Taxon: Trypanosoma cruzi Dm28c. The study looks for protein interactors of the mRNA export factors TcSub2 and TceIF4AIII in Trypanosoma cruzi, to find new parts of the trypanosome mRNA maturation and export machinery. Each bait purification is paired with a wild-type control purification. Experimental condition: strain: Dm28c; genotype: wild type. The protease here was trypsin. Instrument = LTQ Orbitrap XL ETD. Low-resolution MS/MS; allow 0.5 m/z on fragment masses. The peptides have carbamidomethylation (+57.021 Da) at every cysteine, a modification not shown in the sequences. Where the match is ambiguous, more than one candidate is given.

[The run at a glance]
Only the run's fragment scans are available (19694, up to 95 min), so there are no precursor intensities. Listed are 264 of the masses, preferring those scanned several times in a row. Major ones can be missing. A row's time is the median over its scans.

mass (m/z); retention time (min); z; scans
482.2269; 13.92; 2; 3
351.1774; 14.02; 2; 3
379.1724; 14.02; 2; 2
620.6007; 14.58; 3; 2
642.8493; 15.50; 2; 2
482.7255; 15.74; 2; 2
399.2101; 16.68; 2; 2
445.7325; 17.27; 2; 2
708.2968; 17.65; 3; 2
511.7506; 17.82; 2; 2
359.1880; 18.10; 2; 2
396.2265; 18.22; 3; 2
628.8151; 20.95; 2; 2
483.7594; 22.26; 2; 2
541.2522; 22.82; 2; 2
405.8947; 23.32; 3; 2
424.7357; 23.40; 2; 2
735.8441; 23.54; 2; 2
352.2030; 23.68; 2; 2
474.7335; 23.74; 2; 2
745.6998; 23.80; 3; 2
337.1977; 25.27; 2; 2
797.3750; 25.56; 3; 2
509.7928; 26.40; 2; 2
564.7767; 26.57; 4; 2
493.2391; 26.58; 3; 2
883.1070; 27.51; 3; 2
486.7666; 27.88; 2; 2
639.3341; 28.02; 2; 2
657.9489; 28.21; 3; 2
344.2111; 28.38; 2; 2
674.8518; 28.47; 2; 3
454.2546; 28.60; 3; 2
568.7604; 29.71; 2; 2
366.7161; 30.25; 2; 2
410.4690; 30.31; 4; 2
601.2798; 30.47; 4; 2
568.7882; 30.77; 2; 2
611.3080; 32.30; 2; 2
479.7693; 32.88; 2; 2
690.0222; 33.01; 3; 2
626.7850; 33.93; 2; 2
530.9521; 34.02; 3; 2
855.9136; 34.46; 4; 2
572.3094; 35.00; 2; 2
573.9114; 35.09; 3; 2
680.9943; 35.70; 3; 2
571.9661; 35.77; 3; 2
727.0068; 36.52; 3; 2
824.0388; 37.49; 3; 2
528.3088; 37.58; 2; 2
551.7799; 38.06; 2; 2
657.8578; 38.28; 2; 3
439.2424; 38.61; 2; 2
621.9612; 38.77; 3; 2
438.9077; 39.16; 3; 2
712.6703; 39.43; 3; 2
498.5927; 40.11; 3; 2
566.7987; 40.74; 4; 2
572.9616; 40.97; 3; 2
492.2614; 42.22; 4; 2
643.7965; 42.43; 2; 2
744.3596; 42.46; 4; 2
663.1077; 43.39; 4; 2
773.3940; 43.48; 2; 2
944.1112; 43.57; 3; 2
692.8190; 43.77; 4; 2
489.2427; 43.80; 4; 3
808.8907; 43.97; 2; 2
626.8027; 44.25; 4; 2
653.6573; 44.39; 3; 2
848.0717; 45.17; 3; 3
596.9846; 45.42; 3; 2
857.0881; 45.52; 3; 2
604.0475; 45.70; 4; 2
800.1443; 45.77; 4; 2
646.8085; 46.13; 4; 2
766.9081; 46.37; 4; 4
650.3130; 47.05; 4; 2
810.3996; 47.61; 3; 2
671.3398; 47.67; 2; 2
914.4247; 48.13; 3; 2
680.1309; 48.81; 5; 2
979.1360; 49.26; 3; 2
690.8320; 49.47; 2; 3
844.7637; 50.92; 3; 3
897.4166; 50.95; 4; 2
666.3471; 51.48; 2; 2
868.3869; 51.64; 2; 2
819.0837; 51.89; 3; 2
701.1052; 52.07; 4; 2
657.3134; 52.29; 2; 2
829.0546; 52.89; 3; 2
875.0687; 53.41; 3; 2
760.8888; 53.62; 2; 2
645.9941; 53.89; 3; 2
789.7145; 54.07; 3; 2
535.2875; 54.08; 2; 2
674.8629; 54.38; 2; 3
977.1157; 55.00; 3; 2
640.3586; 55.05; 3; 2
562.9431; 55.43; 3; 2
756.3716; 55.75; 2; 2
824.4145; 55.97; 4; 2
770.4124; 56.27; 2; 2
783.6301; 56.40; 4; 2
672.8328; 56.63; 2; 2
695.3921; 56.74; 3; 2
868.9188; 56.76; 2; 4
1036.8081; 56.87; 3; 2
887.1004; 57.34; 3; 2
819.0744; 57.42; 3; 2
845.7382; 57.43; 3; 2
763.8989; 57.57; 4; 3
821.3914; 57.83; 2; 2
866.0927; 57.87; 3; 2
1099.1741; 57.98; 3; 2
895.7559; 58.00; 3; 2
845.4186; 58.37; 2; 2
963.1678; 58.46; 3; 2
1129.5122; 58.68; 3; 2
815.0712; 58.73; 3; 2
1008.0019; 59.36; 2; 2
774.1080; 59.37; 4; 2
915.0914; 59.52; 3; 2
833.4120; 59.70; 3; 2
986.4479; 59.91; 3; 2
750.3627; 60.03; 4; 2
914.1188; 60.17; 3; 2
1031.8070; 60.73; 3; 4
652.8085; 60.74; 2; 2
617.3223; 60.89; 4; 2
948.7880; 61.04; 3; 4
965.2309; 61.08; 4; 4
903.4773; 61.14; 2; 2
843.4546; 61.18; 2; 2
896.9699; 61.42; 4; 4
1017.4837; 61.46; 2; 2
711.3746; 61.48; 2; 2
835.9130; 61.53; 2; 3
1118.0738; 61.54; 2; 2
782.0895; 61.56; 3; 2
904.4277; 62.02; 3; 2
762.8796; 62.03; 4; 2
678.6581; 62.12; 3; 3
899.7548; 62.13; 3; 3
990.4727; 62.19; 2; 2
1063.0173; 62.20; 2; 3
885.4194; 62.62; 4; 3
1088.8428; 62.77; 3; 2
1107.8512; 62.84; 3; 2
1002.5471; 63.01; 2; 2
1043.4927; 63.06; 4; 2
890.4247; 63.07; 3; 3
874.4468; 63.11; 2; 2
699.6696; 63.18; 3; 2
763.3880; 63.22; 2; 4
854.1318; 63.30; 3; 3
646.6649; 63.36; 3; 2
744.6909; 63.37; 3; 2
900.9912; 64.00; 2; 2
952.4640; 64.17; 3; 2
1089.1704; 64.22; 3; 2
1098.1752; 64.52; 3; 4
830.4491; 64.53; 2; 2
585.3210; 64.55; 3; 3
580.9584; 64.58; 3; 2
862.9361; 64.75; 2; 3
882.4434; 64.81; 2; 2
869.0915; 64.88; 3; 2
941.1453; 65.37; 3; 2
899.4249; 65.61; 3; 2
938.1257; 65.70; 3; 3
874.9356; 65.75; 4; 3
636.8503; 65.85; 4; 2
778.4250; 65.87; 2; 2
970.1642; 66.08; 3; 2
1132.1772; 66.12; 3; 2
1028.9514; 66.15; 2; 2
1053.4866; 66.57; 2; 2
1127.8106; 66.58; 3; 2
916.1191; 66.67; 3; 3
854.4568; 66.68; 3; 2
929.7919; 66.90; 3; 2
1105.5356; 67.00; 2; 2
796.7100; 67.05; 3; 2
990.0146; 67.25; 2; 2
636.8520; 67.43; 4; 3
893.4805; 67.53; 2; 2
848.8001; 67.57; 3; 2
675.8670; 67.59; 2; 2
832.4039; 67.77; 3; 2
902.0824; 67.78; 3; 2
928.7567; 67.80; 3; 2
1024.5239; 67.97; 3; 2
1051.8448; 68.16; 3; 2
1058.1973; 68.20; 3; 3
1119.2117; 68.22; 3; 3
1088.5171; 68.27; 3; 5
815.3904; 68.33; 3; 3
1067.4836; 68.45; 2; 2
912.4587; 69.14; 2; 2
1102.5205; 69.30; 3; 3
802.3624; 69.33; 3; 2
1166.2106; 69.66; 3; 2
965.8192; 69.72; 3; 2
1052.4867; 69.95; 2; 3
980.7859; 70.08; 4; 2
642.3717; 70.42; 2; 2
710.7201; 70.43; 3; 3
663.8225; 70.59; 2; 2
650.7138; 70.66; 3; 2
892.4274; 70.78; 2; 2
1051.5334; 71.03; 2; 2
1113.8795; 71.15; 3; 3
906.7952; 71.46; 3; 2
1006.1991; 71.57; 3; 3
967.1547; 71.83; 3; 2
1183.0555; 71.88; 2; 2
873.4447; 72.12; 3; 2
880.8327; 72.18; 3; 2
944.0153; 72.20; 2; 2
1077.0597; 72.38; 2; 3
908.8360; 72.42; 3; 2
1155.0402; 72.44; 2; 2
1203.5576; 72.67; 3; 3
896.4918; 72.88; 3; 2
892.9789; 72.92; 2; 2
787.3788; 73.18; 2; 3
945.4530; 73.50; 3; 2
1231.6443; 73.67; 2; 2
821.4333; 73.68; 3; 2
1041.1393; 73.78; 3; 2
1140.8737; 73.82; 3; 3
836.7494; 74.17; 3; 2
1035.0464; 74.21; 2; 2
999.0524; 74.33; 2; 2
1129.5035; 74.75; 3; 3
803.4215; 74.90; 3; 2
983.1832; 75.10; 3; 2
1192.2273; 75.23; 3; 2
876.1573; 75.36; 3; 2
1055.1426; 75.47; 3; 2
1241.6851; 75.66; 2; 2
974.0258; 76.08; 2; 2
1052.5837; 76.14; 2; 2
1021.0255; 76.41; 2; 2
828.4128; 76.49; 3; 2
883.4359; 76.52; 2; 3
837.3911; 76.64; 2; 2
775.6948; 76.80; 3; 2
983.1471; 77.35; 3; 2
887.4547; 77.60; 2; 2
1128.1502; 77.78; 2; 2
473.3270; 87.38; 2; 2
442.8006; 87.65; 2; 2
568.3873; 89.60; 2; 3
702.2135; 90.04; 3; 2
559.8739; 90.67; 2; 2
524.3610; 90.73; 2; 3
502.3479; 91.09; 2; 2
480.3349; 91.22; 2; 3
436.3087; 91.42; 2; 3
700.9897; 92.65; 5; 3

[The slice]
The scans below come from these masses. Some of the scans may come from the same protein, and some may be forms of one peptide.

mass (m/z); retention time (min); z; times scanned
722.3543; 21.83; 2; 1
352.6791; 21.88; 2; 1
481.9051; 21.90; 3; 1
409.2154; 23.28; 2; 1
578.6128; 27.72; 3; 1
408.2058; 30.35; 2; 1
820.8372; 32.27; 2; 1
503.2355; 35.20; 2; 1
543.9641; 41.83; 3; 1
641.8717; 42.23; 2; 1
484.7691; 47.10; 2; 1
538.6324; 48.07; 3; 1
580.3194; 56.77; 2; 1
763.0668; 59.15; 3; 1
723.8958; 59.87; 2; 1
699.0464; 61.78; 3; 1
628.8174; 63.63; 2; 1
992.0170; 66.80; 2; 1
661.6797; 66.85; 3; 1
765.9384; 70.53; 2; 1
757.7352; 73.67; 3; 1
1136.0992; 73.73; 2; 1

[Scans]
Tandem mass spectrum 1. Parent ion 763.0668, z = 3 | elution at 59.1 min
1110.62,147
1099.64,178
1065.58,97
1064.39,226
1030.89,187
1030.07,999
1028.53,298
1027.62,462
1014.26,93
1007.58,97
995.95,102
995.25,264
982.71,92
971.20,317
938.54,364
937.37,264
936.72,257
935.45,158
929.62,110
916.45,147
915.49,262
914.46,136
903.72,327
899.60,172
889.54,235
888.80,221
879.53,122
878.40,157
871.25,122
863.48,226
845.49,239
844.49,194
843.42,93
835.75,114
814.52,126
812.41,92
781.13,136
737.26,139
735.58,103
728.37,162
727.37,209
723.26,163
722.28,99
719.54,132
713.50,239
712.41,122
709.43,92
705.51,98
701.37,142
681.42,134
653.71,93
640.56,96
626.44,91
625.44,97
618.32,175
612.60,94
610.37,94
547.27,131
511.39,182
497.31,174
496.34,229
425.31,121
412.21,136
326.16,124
Explained peaks:
547.27: y5
618.32: y6 +A
878.40: y8 +LM[Oxidation]
1007.58: y9 +E
1064.39: y10 +G
781.13: y15 2+
845.49: y16 2+ +E
938.54: y18 2+ +VS
995.25: y19 2+ +I
412.21: b5
511.39: b6 +V
727.37: b8 +SE
814.52: b9 +S
1110.62: b12 +PAQ
612.60: b13 2+ +L
705.51: b15 2+ +GE
835.75: b17 2+ +LM[Oxidation]
871.25: b18 2+ +A
935.45: b19 2+ +E
971.20: b20 2+ +A
1027.62: b21 2+ +I
709.43: b8-H2O
1065.58: y10 13C
Suggested sequence: AAGVIVSESPAQLGELM[Oxidation]AEAISK - near certain, 99%
From: Succinate--CoA ligase [ADP-forming] subunit alpha, mitochondrial (C4B63_11g8, A0A2V2VS81)

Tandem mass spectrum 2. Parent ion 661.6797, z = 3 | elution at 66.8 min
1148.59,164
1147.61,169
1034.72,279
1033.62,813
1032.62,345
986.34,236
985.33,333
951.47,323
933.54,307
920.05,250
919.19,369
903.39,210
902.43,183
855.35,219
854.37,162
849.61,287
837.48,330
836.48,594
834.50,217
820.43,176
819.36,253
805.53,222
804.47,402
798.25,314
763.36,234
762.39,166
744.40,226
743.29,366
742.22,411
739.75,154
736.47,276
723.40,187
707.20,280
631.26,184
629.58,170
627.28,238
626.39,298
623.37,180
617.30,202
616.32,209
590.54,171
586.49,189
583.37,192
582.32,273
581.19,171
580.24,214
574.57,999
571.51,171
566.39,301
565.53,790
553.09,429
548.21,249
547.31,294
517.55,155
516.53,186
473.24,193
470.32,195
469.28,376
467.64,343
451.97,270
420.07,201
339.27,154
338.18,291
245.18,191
Explained peaks:
547.31: y5
804.47: y8 +GTV
951.47: y9 +F
1147.61: y11 +PV
574.57: y11 2+
631.26: y12 2+ +L
854.37: y16 2+
553.09: b5
723.40: b7 +LG
836.48: b8 +L
933.54: b9 +P
467.64: b9 2+
1032.62: b10 +V
590.54: b11 2+ +F
919.19: b18 2+
819.36: b8-NH3
805.53: y8 13C
837.48: b8 13C
Suggested sequence: AGM[Oxidation]NYLGLPVFGTVTEAVK - very likely, 90%
From: Succinate--CoA ligase [ADP-forming] subunit alpha, mitochondrial (C4B63_11g8, A0A2V2VS81)

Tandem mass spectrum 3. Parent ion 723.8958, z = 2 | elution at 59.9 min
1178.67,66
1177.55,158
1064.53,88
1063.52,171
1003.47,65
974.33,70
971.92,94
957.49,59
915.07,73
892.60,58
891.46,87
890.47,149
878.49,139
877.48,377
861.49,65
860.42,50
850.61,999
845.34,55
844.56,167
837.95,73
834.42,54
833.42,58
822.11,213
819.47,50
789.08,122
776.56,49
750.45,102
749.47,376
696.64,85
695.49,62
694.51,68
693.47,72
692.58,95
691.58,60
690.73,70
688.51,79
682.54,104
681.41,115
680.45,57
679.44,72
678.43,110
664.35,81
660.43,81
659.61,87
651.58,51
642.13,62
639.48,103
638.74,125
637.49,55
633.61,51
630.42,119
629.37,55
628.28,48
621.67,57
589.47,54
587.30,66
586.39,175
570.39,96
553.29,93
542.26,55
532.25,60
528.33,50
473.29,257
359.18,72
Explained peaks:
359.18: y3 +ALR
473.29: y4 +N
586.39: y5 +L
749.47: y6 +Y
877.48: y7 +Q
1063.52: y8 +W
532.25: y8 2+
1177.55: y9 +N
589.47: y9 2+
688.51: y11 2+ +VV
570.39: b5
861.49: b7 +QY
860.42: y7-NH3
553.29: b5-NH3
681.41: b6-NH3
957.49: b8-NH3
542.26: a5
833.42: a7
587.30: y5 13C
750.45: y6 13C
878.49: y7 13C
1064.53: y8 13C
1178.67: y9 13C
Suggested sequence: AVVNWQYLNALR - near certain, 99%
From: Nucleolar complex protein 2 (TCDM_09885, V5B4B0)

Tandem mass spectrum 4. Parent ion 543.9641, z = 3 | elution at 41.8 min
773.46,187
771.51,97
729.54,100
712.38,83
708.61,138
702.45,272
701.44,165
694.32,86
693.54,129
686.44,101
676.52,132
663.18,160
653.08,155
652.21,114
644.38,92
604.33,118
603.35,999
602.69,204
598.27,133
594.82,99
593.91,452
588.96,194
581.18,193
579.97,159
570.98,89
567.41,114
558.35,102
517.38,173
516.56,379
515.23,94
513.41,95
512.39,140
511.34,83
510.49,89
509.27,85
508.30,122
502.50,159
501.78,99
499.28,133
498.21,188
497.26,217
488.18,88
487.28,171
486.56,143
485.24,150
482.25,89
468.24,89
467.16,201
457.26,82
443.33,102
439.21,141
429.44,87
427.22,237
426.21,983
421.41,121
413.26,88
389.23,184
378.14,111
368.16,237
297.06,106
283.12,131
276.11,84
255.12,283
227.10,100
Explained peaks:
426.21: y4
497.26: y5 +A
598.27: y6 +T
771.51: b7
443.33: b9 2+ +GG
516.56: b10 2+ +M[Oxidation]
567.41: b11 2+ +T
593.91: b12-H2O 2+
427.22: y4 13C
Suggested sequence: KPVVSFIGGM[Oxidation]TAPPGR - near certain, 99%
From: Succinate--CoA ligase [ADP-forming] subunit alpha, mitochondrial (C4B63_11g8, A0A2V2VS81)

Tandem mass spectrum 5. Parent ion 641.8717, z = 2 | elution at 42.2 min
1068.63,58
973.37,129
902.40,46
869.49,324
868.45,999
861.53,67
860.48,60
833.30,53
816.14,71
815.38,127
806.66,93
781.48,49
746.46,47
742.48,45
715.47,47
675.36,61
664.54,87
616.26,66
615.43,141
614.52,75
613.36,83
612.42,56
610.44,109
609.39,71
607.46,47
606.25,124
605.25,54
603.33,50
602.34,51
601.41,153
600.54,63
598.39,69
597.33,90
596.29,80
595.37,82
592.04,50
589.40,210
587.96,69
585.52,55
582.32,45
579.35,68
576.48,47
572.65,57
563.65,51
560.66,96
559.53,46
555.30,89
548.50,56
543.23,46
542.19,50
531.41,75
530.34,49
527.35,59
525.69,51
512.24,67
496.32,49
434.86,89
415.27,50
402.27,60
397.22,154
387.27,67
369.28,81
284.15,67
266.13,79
Explained peaks:
402.27: y4
530.34: y5 +Q
601.41: y6 +A
868.45: y9 +PAV
434.86: y9 2+
1068.63: y11 +SI
415.27: b4
284.15: b3-H2O
397.22: b4-H2O
664.54: b7-H2O
387.27: a4
555.30: a6
602.34: y6 13C
869.49: y9 13C
Suggested sequence: LTSIPAVAQPTGK - very likely, 95%
From: BRCT domain-containing protein (TCDM_08770, V5B718)

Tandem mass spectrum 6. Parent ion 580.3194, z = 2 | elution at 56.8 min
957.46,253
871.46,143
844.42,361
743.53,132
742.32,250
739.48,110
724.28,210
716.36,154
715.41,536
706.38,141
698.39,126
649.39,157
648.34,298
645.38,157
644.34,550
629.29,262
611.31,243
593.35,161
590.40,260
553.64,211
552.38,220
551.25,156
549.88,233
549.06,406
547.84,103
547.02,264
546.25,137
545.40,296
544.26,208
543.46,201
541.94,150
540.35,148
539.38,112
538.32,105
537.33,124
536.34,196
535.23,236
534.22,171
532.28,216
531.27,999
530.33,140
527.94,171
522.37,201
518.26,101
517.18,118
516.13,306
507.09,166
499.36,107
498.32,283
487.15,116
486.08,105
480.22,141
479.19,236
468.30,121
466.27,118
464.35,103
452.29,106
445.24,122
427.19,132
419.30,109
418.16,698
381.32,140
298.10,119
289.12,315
Explained peaks:
289.12: y3 +GGR
418.16: y4 +E
531.27: y5 +L
644.34: y6 +I
715.41: y7 +A
844.42: y8 +E
957.46: y9 +L
479.19: y9 2+
445.24: b4
516.13: b5 +A
629.29: b6 +I
742.32: b7 +L
871.46: b8 +E
698.39: y7-NH3
298.10: b3-H2O
427.19: b4-H2O
611.31: b6-H2O
419.30: y4 13C
517.18: b5 13C
532.28: y5 13C
645.38: y6 13C
716.36: y7 13C
Suggested sequence: TTLEAILEGGR - near certain, 99%
From: Nucleolar complex protein 2 (TCDM_09885, V5B4B0)

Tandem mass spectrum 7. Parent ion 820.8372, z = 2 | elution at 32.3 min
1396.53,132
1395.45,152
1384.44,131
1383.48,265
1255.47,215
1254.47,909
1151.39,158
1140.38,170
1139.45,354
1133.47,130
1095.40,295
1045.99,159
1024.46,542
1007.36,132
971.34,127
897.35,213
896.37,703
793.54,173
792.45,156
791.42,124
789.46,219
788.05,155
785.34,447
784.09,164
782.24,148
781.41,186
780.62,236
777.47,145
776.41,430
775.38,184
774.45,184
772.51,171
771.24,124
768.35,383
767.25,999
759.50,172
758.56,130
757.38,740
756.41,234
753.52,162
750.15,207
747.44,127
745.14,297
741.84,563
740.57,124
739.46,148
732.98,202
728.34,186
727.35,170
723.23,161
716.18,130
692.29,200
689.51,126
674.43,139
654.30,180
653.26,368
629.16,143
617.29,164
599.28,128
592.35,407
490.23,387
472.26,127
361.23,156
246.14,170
Explained peaks:
246.14: y2 +AR
361.23: y3 +D
490.23: y4 +E
653.26: y5 +Y
767.25: y6 +N
896.37: y7 +E
1024.46: y8 +Q
1139.45: y9 +D
1254.47: y10 +D
1383.48: y11 +E
692.29: y11 2+
741.84: y12 2+ +V
785.34: y13 2+ +S
617.29: b6
1151.39: b10
1395.45: b12 +ED
1007.36: y8-NH3
776.41: y13-H2O 2+
599.28: b6-H2O
727.35: b7-H2O
728.34: b7-NH3
971.34: b9-NH3
1133.47: b10-H2O
654.30: y5 13C
768.35: y6 13C
897.35: y7 13C
1140.38: y9 13C
1255.47: y10 13C
1384.44: y11 13C
1396.53: b12 13C
Suggested sequence: ASVEDDQENYEDAR - near certain, 99%
From: BRCT domain-containing protein (TCDM_08770, V5B718)

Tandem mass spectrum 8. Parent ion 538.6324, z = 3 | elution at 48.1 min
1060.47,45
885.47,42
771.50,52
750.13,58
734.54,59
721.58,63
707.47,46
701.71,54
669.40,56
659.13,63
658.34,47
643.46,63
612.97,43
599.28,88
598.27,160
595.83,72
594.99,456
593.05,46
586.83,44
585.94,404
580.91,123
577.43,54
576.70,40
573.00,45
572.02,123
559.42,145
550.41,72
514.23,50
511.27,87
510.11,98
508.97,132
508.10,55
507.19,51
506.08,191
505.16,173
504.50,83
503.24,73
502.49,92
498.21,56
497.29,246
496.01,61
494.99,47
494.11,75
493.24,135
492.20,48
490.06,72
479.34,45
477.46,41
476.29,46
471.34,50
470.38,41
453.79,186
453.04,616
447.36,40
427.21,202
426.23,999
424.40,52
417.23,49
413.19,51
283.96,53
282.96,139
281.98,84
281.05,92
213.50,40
Compared with scan 4, the neutral mass is about 16.00 Da lighter. Shared peaks include scan 4's b7, y4, y5 and y6. Moved by the same mass, divided by the ion's charge: scan 4's b10 2+ to 508.97, b11 2+ to 559.42.
Explained peaks:
426.23: y4
497.29: y5 +A
598.27: y6 +T
424.40: b4
658.34: b6 +SF
771.50: b7 +I
885.47: b9 +GG
508.97: b10 2+ +M
559.42: b11 2+ +T
594.99: b12 2+ +A
643.46: b13 2+ +P
493.24: b5-H2O
585.94: b12-H2O 2+
427.21: y4 13C
498.21: y5 13C
Suggested sequence: KPVVSFIGGMTAPPGR - near certain, 99%
From: Succinate--CoA ligase [ADP-forming] subunit alpha, mitochondrial (C4B63_11g8, A0A2V2VS81)

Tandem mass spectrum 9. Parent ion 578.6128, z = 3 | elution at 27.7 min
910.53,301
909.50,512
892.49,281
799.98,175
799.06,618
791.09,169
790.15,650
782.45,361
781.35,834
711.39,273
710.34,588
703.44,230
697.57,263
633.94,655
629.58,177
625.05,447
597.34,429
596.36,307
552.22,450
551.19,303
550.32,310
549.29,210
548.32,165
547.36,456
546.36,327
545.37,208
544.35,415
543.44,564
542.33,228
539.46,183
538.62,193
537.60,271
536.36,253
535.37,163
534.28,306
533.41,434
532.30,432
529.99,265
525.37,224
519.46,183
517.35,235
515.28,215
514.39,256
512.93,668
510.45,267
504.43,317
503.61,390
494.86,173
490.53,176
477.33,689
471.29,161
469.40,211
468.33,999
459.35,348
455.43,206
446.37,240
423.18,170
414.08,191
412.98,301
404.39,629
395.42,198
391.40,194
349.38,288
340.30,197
Explained peaks:
468.33: y4
597.34: y5 +E
710.34: y6 +I
781.35: y7 +A
391.40: y7 2+
909.50: y8 +Q
455.43: y8 2+
519.46: y9 2+ +Q
799.06: y14 2+
459.35: b4
596.36: b5 +H
349.38: b6 2+ +T
512.93: b9 2+ +QQA
633.94: b11 2+ +IE
469.40: y4 13C
711.39: y6 13C
782.45: y7 13C
910.53: y8 13C
Suggested sequence: HGTYHTQQAIEYGTK - near certain, 99%
From: Succinate--CoA ligase [ADP-forming] subunit alpha, mitochondrial (C4B63_11g8, A0A2V2VS81)

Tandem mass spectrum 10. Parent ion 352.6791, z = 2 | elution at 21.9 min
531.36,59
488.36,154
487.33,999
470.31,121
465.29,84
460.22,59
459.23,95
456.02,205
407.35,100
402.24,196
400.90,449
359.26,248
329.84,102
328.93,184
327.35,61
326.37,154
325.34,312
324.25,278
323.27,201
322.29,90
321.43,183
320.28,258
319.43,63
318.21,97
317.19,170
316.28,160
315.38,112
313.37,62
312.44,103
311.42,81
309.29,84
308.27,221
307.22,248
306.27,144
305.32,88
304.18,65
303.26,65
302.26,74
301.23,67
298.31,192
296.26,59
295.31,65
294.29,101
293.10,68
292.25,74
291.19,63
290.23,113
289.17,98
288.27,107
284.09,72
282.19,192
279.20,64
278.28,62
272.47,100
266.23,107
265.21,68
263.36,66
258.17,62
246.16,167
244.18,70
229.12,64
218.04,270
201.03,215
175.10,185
Explained peaks: no assignments
Suggested sequence: unknown

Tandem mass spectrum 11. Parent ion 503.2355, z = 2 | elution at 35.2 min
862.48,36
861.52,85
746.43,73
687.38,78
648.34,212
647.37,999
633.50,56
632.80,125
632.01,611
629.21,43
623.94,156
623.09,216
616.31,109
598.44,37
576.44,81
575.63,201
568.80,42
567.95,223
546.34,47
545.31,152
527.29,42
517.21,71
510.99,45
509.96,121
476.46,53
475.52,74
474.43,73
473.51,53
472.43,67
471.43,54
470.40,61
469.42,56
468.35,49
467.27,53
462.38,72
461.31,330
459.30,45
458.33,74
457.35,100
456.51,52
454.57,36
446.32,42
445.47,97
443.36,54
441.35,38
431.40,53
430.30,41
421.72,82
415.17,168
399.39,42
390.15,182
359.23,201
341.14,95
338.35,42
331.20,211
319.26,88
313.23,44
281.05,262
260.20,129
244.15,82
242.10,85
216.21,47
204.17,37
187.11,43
Explained peaks:
204.17: y2 +GK
319.26: y3 +D
390.15: y4 +A
461.31: y5 +A
647.37: y6 +W
746.43: y7 +V
861.52: y8 +D
260.20: b3 +GSD
359.23: b4 +V
545.31: b5 +W
616.31: b6 +A
687.38: b7 +A
443.36: y5-H2O
242.10: b3-H2O
341.14: b4-H2O
527.29: b5-H2O
331.20: a4
462.38: y5 13C
546.34: b5 13C
648.34: y6 13C
862.48: y8 13C
Suggested sequence: GSDVWAADGK - near certain, 99%
From: Putative cytochrome c oxidase VIII (COX VIII) (C3747_141g14, A0A2V2V4Y0)

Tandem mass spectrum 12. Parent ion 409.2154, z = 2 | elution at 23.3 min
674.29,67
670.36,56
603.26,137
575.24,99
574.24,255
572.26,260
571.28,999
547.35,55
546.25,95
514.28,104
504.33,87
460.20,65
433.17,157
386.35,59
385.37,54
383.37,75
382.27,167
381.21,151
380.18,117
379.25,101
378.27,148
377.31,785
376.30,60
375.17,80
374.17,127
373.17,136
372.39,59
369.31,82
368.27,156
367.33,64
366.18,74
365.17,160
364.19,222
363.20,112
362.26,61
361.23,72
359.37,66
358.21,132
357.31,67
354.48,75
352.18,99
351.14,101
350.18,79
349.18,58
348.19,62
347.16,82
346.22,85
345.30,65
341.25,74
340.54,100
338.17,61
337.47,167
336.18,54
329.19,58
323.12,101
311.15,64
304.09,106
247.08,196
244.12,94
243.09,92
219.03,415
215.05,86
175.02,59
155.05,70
Explained peaks:
244.12: y2 +PK
358.21: y3 +N
514.28: y5 +GV
571.28: y6 +G
670.36: y7 +V
247.08: b2 +M[Oxidation]V
304.09: b3 +G
361.23: b4 +G
460.20: b5 +V
574.24: b6 +N
341.25: y3-NH3
219.03: a2
546.25: a6
572.26: y6 13C
575.24: b6 13C
Suggested sequence: M[Oxidation]VGGVNPK - near certain, 99%
From: Succinate--CoA ligase [ADP-forming] subunit alpha, mitochondrial (C4B63_11g8, A0A2V2VS81)

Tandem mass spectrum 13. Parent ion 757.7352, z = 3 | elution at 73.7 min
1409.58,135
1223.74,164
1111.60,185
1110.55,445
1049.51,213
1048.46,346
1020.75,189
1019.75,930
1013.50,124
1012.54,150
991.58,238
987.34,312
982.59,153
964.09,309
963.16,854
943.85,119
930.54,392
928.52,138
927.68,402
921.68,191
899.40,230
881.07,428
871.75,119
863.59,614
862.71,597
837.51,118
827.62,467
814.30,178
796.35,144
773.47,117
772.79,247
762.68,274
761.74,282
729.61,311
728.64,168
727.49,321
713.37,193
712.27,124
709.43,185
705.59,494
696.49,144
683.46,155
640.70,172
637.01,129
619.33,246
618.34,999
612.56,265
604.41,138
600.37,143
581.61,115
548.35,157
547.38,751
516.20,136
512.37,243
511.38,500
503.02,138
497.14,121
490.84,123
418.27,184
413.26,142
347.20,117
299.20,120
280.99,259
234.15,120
Against scan 1, this peptide measures about 15.99 Da lighter. Recurring here: scan 1's b6, b8, b9, b12, b13 2+, b15 2+, y5 and y6. Shifted by that mass, divided by the ion's charge: that scan's b17 2+ to 827.62, b19 2+ to 927.68, b20 2+ to 963.16, b21 2+ to 1019.75, y8 to 862.71.
Explained peaks:
234.15: y2 +SK
347.20: y3 +I
418.27: y4 +A
547.38: y5 +E
618.34: y6 +A
862.71: y8 +LM
991.58: y9 +E
1048.46: y10 +G
581.61: y11 2+ +L
729.61: y14 2+ +PAQ
772.79: y15 2+ +S
837.51: y16 2+ +E
881.07: y17 2+ +S
930.54: y18 2+ +V
987.34: y19 2+ +I
299.20: b4
511.38: b6 +IV
727.49: b8 +SE
814.30: b9 +S
982.59: b11 +PA
1110.55: b12 +Q
1223.74: b13 +L
612.56: b13 2+
705.59: b15 2+ +GE
827.62: b17 2+ +LM
927.68: b19 2+ +AE
963.16: b20 2+ +A
1019.75: b21 2+ +I
600.37: y6-H2O
921.68: y18-H2O 2+
709.43: b8-H2O
696.49: b15-H2O 2+
548.35: y5 13C
619.33: y6 13C
728.64: b8 13C
1049.51: y10 13C
1111.60: b12 13C
Suggested sequence: AAGVIVSESPAQLGELMAEAISK - near certain, 99%
From: Succinate--CoA ligase [ADP-forming] subunit alpha, mitochondrial (C4B63_11g8, A0A2V2VS81)

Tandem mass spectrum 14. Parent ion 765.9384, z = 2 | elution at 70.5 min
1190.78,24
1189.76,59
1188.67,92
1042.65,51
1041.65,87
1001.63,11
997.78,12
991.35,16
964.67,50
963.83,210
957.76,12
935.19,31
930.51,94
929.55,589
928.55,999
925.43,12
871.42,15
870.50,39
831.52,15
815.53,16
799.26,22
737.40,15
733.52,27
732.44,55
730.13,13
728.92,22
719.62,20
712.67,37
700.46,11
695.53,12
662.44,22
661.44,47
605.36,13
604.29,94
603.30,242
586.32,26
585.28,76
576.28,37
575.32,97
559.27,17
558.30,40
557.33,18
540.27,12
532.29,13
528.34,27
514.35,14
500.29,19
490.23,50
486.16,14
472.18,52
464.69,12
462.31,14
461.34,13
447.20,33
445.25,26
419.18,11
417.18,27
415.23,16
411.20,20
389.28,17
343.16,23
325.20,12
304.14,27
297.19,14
Explained peaks:
661.44: y5
732.44: y6 +A
928.55: y8 +PV
1041.65: y9 +I
1188.67: y10 +F
343.16: b4
490.23: b5 +F
603.30: b6 +I
870.50: b9 +PVA
472.18: b5-H2O
585.28: b6-H2O
575.32: a6
604.29: b6 13C
662.44: y5 13C
733.52: y6 13C
871.42: b9 13C
929.55: y8 13C
1042.65: y9 13C
1189.76: y10 13C
Suggested sequence: ADGVFIPVAPYLLR - near certain, 99%
From: Nucleolar complex protein 2 (TCDM_09885, V5B4B0)

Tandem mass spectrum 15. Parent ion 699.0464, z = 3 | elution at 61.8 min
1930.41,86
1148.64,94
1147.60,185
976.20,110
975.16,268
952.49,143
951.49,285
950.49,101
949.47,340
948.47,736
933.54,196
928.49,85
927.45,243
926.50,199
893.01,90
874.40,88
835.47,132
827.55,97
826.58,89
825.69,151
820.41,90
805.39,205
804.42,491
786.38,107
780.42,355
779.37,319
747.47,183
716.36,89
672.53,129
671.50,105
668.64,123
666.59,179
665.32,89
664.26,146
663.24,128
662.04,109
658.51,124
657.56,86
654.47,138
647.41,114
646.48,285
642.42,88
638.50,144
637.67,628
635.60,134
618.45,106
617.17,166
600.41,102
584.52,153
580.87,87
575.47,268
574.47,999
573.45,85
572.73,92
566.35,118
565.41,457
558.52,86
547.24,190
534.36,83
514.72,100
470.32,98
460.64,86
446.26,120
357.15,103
Against scan 2, the neutral mass is about 112.10 Da heavier. Recurring here: that scan's y5, y8, y9, y11 and y11 2+. Moved by the same mass: that scan's b7 to 835.47 (b8 here).
Explained peaks:
446.26: y4
547.24: y5 +T
747.47: y7 +TV
804.42: y8 +G
951.49: y9 +F
1147.60: y11 +PV
574.47: y11 2+
835.47: b8
572.73: b11 2+ +LPV
825.69: b16 2+
786.38: y8-H2O
933.54: y9-H2O
565.41: y11-H2O 2+
514.72: b10-NH3 2+ or b10-H2O 2+
637.67: b12-H2O 2+ or b12-NH3 2+
646.48: b12 2+ or y6
716.36: y14 2+ or b14-H2O 2+
948.47: b9 or y18 2+
975.16: b19 2+ or y19-H2O 2+
805.39: y8 13C
952.49: y9 13C
1148.64: y11 13C
Suggested sequence: KAGMNYLGLPVFGTVTEAVK - near certain, 99%
From: Succinate--CoA ligase [ADP-forming] subunit alpha, mitochondrial (C4B63_11g8, A0A2V2VS81)

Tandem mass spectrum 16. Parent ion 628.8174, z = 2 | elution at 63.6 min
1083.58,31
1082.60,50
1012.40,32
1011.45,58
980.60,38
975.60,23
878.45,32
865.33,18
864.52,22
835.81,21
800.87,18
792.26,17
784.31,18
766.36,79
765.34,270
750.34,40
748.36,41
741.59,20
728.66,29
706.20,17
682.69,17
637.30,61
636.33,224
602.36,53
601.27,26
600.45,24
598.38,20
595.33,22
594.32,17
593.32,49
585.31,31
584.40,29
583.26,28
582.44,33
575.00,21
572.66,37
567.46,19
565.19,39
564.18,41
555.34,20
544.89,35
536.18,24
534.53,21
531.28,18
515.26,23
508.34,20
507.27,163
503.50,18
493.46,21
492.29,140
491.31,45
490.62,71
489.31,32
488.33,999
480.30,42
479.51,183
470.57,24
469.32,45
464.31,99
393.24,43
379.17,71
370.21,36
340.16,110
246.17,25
Explained peaks:
246.17: y2 +AR
393.24: y3 +F
507.27: y4 +N
636.33: y5 +E
765.34: y6 +E
878.45: y7 +L
975.60: y8 +P
488.33: y8 2+
544.89: y9 2+ +L
379.17: b4
492.29: b5 +L
750.34: b7 +EE
864.52: b8 +N
1011.45: b9 +F
1082.60: b10 +A
748.36: y6-NH3
479.51: y8-H2O 2+
464.31: a5
593.32: a6
493.46: b5 13C
508.34: y4 13C
637.30: y5 13C
766.36: y6 13C
1012.40: b9 13C
1083.58: b10 13C
Suggested sequence: [Gln->pyro-Glu]-QGLPLEENFAR - near certain, 99%
From: Retrotransposon hot spot (RHS) protein (TCDM_10831, V5B215)

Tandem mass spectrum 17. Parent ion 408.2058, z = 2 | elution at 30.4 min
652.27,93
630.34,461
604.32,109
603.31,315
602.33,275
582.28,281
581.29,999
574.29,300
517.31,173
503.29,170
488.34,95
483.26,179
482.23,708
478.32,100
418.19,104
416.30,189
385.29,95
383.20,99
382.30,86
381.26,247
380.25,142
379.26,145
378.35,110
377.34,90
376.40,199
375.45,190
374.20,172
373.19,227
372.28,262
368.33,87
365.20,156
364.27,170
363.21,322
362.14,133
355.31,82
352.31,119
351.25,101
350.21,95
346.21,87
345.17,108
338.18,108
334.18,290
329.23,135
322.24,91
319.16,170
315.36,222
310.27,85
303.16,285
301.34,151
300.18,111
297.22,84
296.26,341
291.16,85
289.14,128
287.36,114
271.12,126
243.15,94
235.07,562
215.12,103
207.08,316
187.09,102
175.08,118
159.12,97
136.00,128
Explained peaks:
175.08: y1 +R
319.16: y3 +SG
482.23: y4 +Y
581.29: y5 +V
652.27: y6 +A
235.07: b2 +YA
334.18: b3 +V
215.12: y2-NH3
207.08: a2
483.26: y4 13C
582.28: y5 13C
Suggested sequence: YAVYSGR - likely, 80%
From: C-8 sterol isomerase-like protein (C3747_13g114, A0A2V2XCC1), if the peptide is right

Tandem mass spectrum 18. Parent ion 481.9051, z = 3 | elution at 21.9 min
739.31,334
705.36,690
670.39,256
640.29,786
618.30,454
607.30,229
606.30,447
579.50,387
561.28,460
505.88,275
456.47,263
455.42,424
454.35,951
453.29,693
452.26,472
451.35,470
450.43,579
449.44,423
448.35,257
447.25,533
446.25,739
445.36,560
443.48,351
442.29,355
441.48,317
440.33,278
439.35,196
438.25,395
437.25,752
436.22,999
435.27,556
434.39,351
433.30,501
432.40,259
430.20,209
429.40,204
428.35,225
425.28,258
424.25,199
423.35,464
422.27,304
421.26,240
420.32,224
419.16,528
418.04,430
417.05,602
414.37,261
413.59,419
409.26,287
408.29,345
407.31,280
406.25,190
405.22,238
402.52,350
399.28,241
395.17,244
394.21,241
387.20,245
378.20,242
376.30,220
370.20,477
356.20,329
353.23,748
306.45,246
Explained peaks:
376.30: y4
561.28: y6 +GQ
618.30: y7 +G
705.36: y8 +S
353.23: y8 2+
452.26: y10 2+ +VV
640.29: b7
739.31: b8 +V
370.20: b8 2+
413.59: b9 2+ +S
442.29: b10 2+ +G
395.17: b4-H2O
Suggested sequence: M[Oxidation]GHAGAVVSGGQGTAK - very likely, 90%
From: Succinate--CoA ligase [ADP-forming] subunit alpha, mitochondrial (C4B63_11g8, A0A2V2VS81)

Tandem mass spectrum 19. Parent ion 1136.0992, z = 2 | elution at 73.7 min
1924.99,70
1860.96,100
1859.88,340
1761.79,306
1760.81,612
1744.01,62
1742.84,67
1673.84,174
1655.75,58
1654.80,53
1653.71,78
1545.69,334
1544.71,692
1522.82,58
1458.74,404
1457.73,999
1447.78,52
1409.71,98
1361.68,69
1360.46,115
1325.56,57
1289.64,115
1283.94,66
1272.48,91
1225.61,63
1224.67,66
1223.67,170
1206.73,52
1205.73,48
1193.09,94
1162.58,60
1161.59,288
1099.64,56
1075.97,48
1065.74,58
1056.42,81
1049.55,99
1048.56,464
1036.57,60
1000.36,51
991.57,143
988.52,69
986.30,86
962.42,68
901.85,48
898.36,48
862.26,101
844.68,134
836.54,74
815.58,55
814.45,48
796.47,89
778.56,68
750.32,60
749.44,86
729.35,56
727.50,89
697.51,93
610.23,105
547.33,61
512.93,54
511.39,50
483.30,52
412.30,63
Same neutral mass as scan 13, at another charge and at about the same time. Recurring here: that scan's b8, b9, b13, y5, y8, y9, y10 and y14 2+.
Explained peaks:
547.33: y5
749.44: y7 +MA
862.26: y8 +L
991.57: y9 +E
1048.56: y10 +G
1161.59: y11 +L
1289.64: y12 +Q
1457.73: y14 +PA
729.35: y14 2+
1544.71: y15 +S
1673.84: y16 +E
1760.81: y17 +S
1859.88: y18 +V
1036.57: y20 2+ +VI
412.30: b5
511.39: b6 +V
727.50: b8 +SE
814.45: b9 +S
1223.67: b13
1409.71: b15 +GE
1522.82: b16 +L
1653.71: b17 +M
1924.99: b20 +AEA
1655.75: y16-H2O
1742.84: y17-H2O
796.47: b9-H2O
1205.73: b13-H2O
1206.73: b13-NH3
483.30: a6
1049.55: y10 13C
1162.58: y11 13C
1224.67: b13 13C
1458.74: y14 13C
1545.69: y15 13C
1654.80: b17 13C
1744.01: y17-H2O 13C
1761.79: y17 13C
1860.96: y18 13C
Suggested sequence: AAGVIVSESPAQLGELMAEAISK - near certain, 99%
From: Succinate--CoA ligase [ADP-forming] subunit alpha, mitochondrial (C4B63_11g8, A0A2V2VS81)

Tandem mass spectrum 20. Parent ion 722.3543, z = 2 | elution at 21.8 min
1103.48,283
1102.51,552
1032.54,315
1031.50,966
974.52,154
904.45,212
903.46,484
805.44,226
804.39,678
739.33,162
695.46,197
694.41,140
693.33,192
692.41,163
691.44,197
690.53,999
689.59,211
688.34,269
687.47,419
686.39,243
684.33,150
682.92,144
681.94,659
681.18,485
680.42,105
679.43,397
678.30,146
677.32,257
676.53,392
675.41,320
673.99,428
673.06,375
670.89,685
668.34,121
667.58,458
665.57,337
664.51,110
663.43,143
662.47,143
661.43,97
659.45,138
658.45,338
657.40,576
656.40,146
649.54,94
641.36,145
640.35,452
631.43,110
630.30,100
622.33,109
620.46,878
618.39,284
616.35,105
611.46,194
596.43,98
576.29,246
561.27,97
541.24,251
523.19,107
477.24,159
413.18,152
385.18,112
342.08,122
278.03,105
The same neutral mass as scan 18, at another charge and at about the same time. Shared peaks include that scan's b7, b8, y6 and y7.
Explained peaks:
561.27: y6
618.39: y7 +G
804.39: y9 +VS
903.46: y10 +V
974.52: y11 +A
1031.50: y12 +G
1102.51: y13 +A
620.46: y14 2+ +H
342.08: b3 +M[Oxidation]GH
413.18: b4 +A
541.24: b6 +GA
640.35: b7 +V
739.33: b8 +V
523.19: b6-H2O
622.33: b7-H2O
385.18: a4
641.36: b7 13C
805.44: y9 13C
904.45: y10 13C
1032.54: y12 13C
1103.48: y13 13C
Suggested sequence: M[Oxidation]GHAGAVVSGGQGTAK - near certain, 99%
From: Succinate--CoA ligase [ADP-forming] subunit alpha, mitochondrial (C4B63_11g8, A0A2V2VS81)

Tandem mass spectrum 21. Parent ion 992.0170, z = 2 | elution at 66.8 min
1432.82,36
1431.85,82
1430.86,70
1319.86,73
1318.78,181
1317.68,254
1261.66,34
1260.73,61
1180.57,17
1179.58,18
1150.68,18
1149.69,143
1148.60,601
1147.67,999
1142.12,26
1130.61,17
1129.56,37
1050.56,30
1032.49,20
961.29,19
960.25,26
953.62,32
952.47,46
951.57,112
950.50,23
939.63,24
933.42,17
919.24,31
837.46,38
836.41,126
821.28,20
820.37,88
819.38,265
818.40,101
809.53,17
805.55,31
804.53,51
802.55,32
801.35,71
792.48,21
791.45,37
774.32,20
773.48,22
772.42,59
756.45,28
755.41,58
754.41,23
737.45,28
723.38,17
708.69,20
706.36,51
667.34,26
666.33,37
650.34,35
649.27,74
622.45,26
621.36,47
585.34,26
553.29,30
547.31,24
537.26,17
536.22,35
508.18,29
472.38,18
Same neutral mass as scan 2, at another charge and at about the same time. Recurring here: scan 2's b5, b7, b8, y5, y8, y9 and y11.
Explained peaks:
547.31: y5
804.53: y8 +GTV
951.57: y9 +F
1050.56: y10 +V
1147.67: y11 +P
1260.73: y12 +L
1317.68: y13 +G
1430.86: y14 +L
553.29: b5
666.33: b6 +L
723.38: b7 +G
836.41: b8 +L
1179.58: b11 +PVF
1129.56: y11-H2O
536.22: b5-NH3
649.27: b6-NH3
706.36: b7-NH3
818.40: b8-H2O
819.38: b8-NH3
650.34: b6-NH3 13C
805.55: y8 13C
820.37: b8-NH3 13C
837.46: b8 13C
952.47: y9 13C
1148.60: y11 13C
1180.57: b11 13C
1261.66: y12 13C
1318.78: y13 13C
Suggested sequence: AGM[Oxidation]NYLGLPVFGTVTEAVK - very likely, 90%
From: Succinate--CoA ligase [ADP-forming] subunit alpha, mitochondrial (C4B63_11g8, A0A2V2VS81)

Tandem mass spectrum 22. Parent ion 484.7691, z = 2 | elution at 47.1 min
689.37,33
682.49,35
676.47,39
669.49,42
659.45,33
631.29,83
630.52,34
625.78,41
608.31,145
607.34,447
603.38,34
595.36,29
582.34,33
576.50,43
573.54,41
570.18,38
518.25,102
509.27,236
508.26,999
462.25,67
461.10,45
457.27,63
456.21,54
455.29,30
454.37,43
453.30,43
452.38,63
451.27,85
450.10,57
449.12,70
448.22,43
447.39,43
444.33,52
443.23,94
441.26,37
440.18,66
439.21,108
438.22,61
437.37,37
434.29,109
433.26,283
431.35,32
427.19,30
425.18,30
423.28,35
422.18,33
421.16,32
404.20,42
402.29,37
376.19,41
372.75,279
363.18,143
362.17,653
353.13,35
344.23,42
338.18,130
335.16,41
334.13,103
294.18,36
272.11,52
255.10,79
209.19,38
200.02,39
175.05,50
Explained peaks:
175.05: y1 +R
338.18: y2 +Y
451.27: y3 +L
508.26: y4 +G
607.34: y5 +V
372.75: y6 2+ +H
362.17: b3 +[Gln->pyro-Glu]-QIH
518.25: b5 +VG
631.29: b6 +L
344.23: b3-H2O
443.23: b4-H2O
334.13: a3
433.26: y3-H2O or a4
363.18: b3 13C
509.27: y4 13C
608.31: y5 13C
Suggested sequence: [Gln->pyro-Glu]-QIHVGLYR - near certain, 99%
From: BRCT domain-containing protein (TCDM_08770, V5B718)

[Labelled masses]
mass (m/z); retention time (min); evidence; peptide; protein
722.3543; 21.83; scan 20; M[Oxidation]GHAGAVVSGGQGTAK; Succinate--CoA ligase [ADP-forming] subunit alpha, mitochondrial (A0A2V2VS81)
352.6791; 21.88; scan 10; unknown; -
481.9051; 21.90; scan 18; M[Oxidation]GHAGAVVSGGQGTAK; Succinate--CoA ligase [ADP-forming] subunit alpha, mitochondrial (A0A2V2VS81)
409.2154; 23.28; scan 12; M[Oxidation]VGGVNPK; Succinate--CoA ligase [ADP-forming] subunit alpha, mitochondrial (A0A2V2VS81)
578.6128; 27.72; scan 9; HGTYHTQQAIEYGTK; Succinate--CoA ligase [ADP-forming] subunit alpha, mitochondrial (A0A2V2VS81)
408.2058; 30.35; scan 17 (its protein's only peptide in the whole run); YAVYSGR (uncertain); C-8 sterol isomerase-like protein (A0A2V2XCC1), if the peptide is right (rests on one peptide)
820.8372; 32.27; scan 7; ASVEDDQENYEDAR; BRCT domain-containing protein (V5B718)
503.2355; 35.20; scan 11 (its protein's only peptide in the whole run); GSDVWAADGK; Putative cytochrome c oxidase VIII (COX VIII) (A0A2V2V4Y0) (rests on one peptide)
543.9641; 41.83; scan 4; KPVVSFIGGM[Oxidation]TAPPGR; Succinate--CoA ligase [ADP-forming] subunit alpha, mitochondrial (A0A2V2VS81)
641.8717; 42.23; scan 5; LTSIPAVAQPTGK; BRCT domain-containing protein (V5B718)
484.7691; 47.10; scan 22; [Gln->pyro-Glu]-QIHVGLYR; BRCT domain-containing protein (V5B718)
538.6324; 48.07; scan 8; KPVVSFIGGMTAPPGR; Succinate--CoA ligase [ADP-forming] subunit alpha, mitochondrial (A0A2V2VS81)
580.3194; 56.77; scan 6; TTLEAILEGGR; Nucleolar complex protein 2 (V5B4B0)
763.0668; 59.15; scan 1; AAGVIVSESPAQLGELM[Oxidation]AEAISK; Succinate--CoA ligase [ADP-forming] subunit alpha, mitochondrial (A0A2V2VS81)
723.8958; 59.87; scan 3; AVVNWQYLNALR; Nucleolar complex protein 2 (V5B4B0)
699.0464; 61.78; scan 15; KAGMNYLGLPVFGTVTEAVK; Succinate--CoA ligase [ADP-forming] subunit alpha, mitochondrial (A0A2V2VS81)
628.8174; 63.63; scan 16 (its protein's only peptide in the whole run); [Gln->pyro-Glu]-QGLPLEENFAR; Retrotransposon hot spot (RHS) protein (V5B215) (rests on one peptide)
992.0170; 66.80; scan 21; AGM[Oxidation]NYLGLPVFGTVTEAVK; Succinate--CoA ligase [ADP-forming] subunit alpha, mitochondrial (A0A2V2VS81)
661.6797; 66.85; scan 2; AGM[Oxidation]NYLGLPVFGTVTEAVK; Succinate--CoA ligase [ADP-forming] subunit alpha, mitochondrial (A0A2V2VS81)
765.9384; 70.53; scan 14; ADGVFIPVAPYLLR; Nucleolar complex protein 2 (V5B4B0)
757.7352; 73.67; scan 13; AAGVIVSESPAQLGELMAEAISK; Succinate--CoA ligase [ADP-forming] subunit alpha, mitochondrial (A0A2V2VS81)
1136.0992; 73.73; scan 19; AAGVIVSESPAQLGELMAEAISK; Succinate--CoA ligase [ADP-forming] subunit alpha, mitochondrial (A0A2V2VS81)

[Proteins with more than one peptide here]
- Scans 1, 2, 4, 8, 9, 12, 13, 15, 18, 19, 20 and 21: 7 peptides of Succinate--CoA ligase [ADP-forming] subunit alpha, mitochondrial (C4B63_11g8, A0A2V2VS81). These scans cover residues 26-68, 236-251, 253-268 and 276-298 of its 303 residues.
- Scans 3, 6 and 14: 3 peptides of Nucleolar complex protein 2 (TCDM_09885, V5B4B0). These scans cover residues 377-388, 444-457 and 623-633 of its 647 residues.
- Scans 5, 7 and 22: 3 peptides of BRCT domain-containing protein (TCDM_08770, V5B718). These scans cover residues 137-157 and 233-246 of its 385 residues.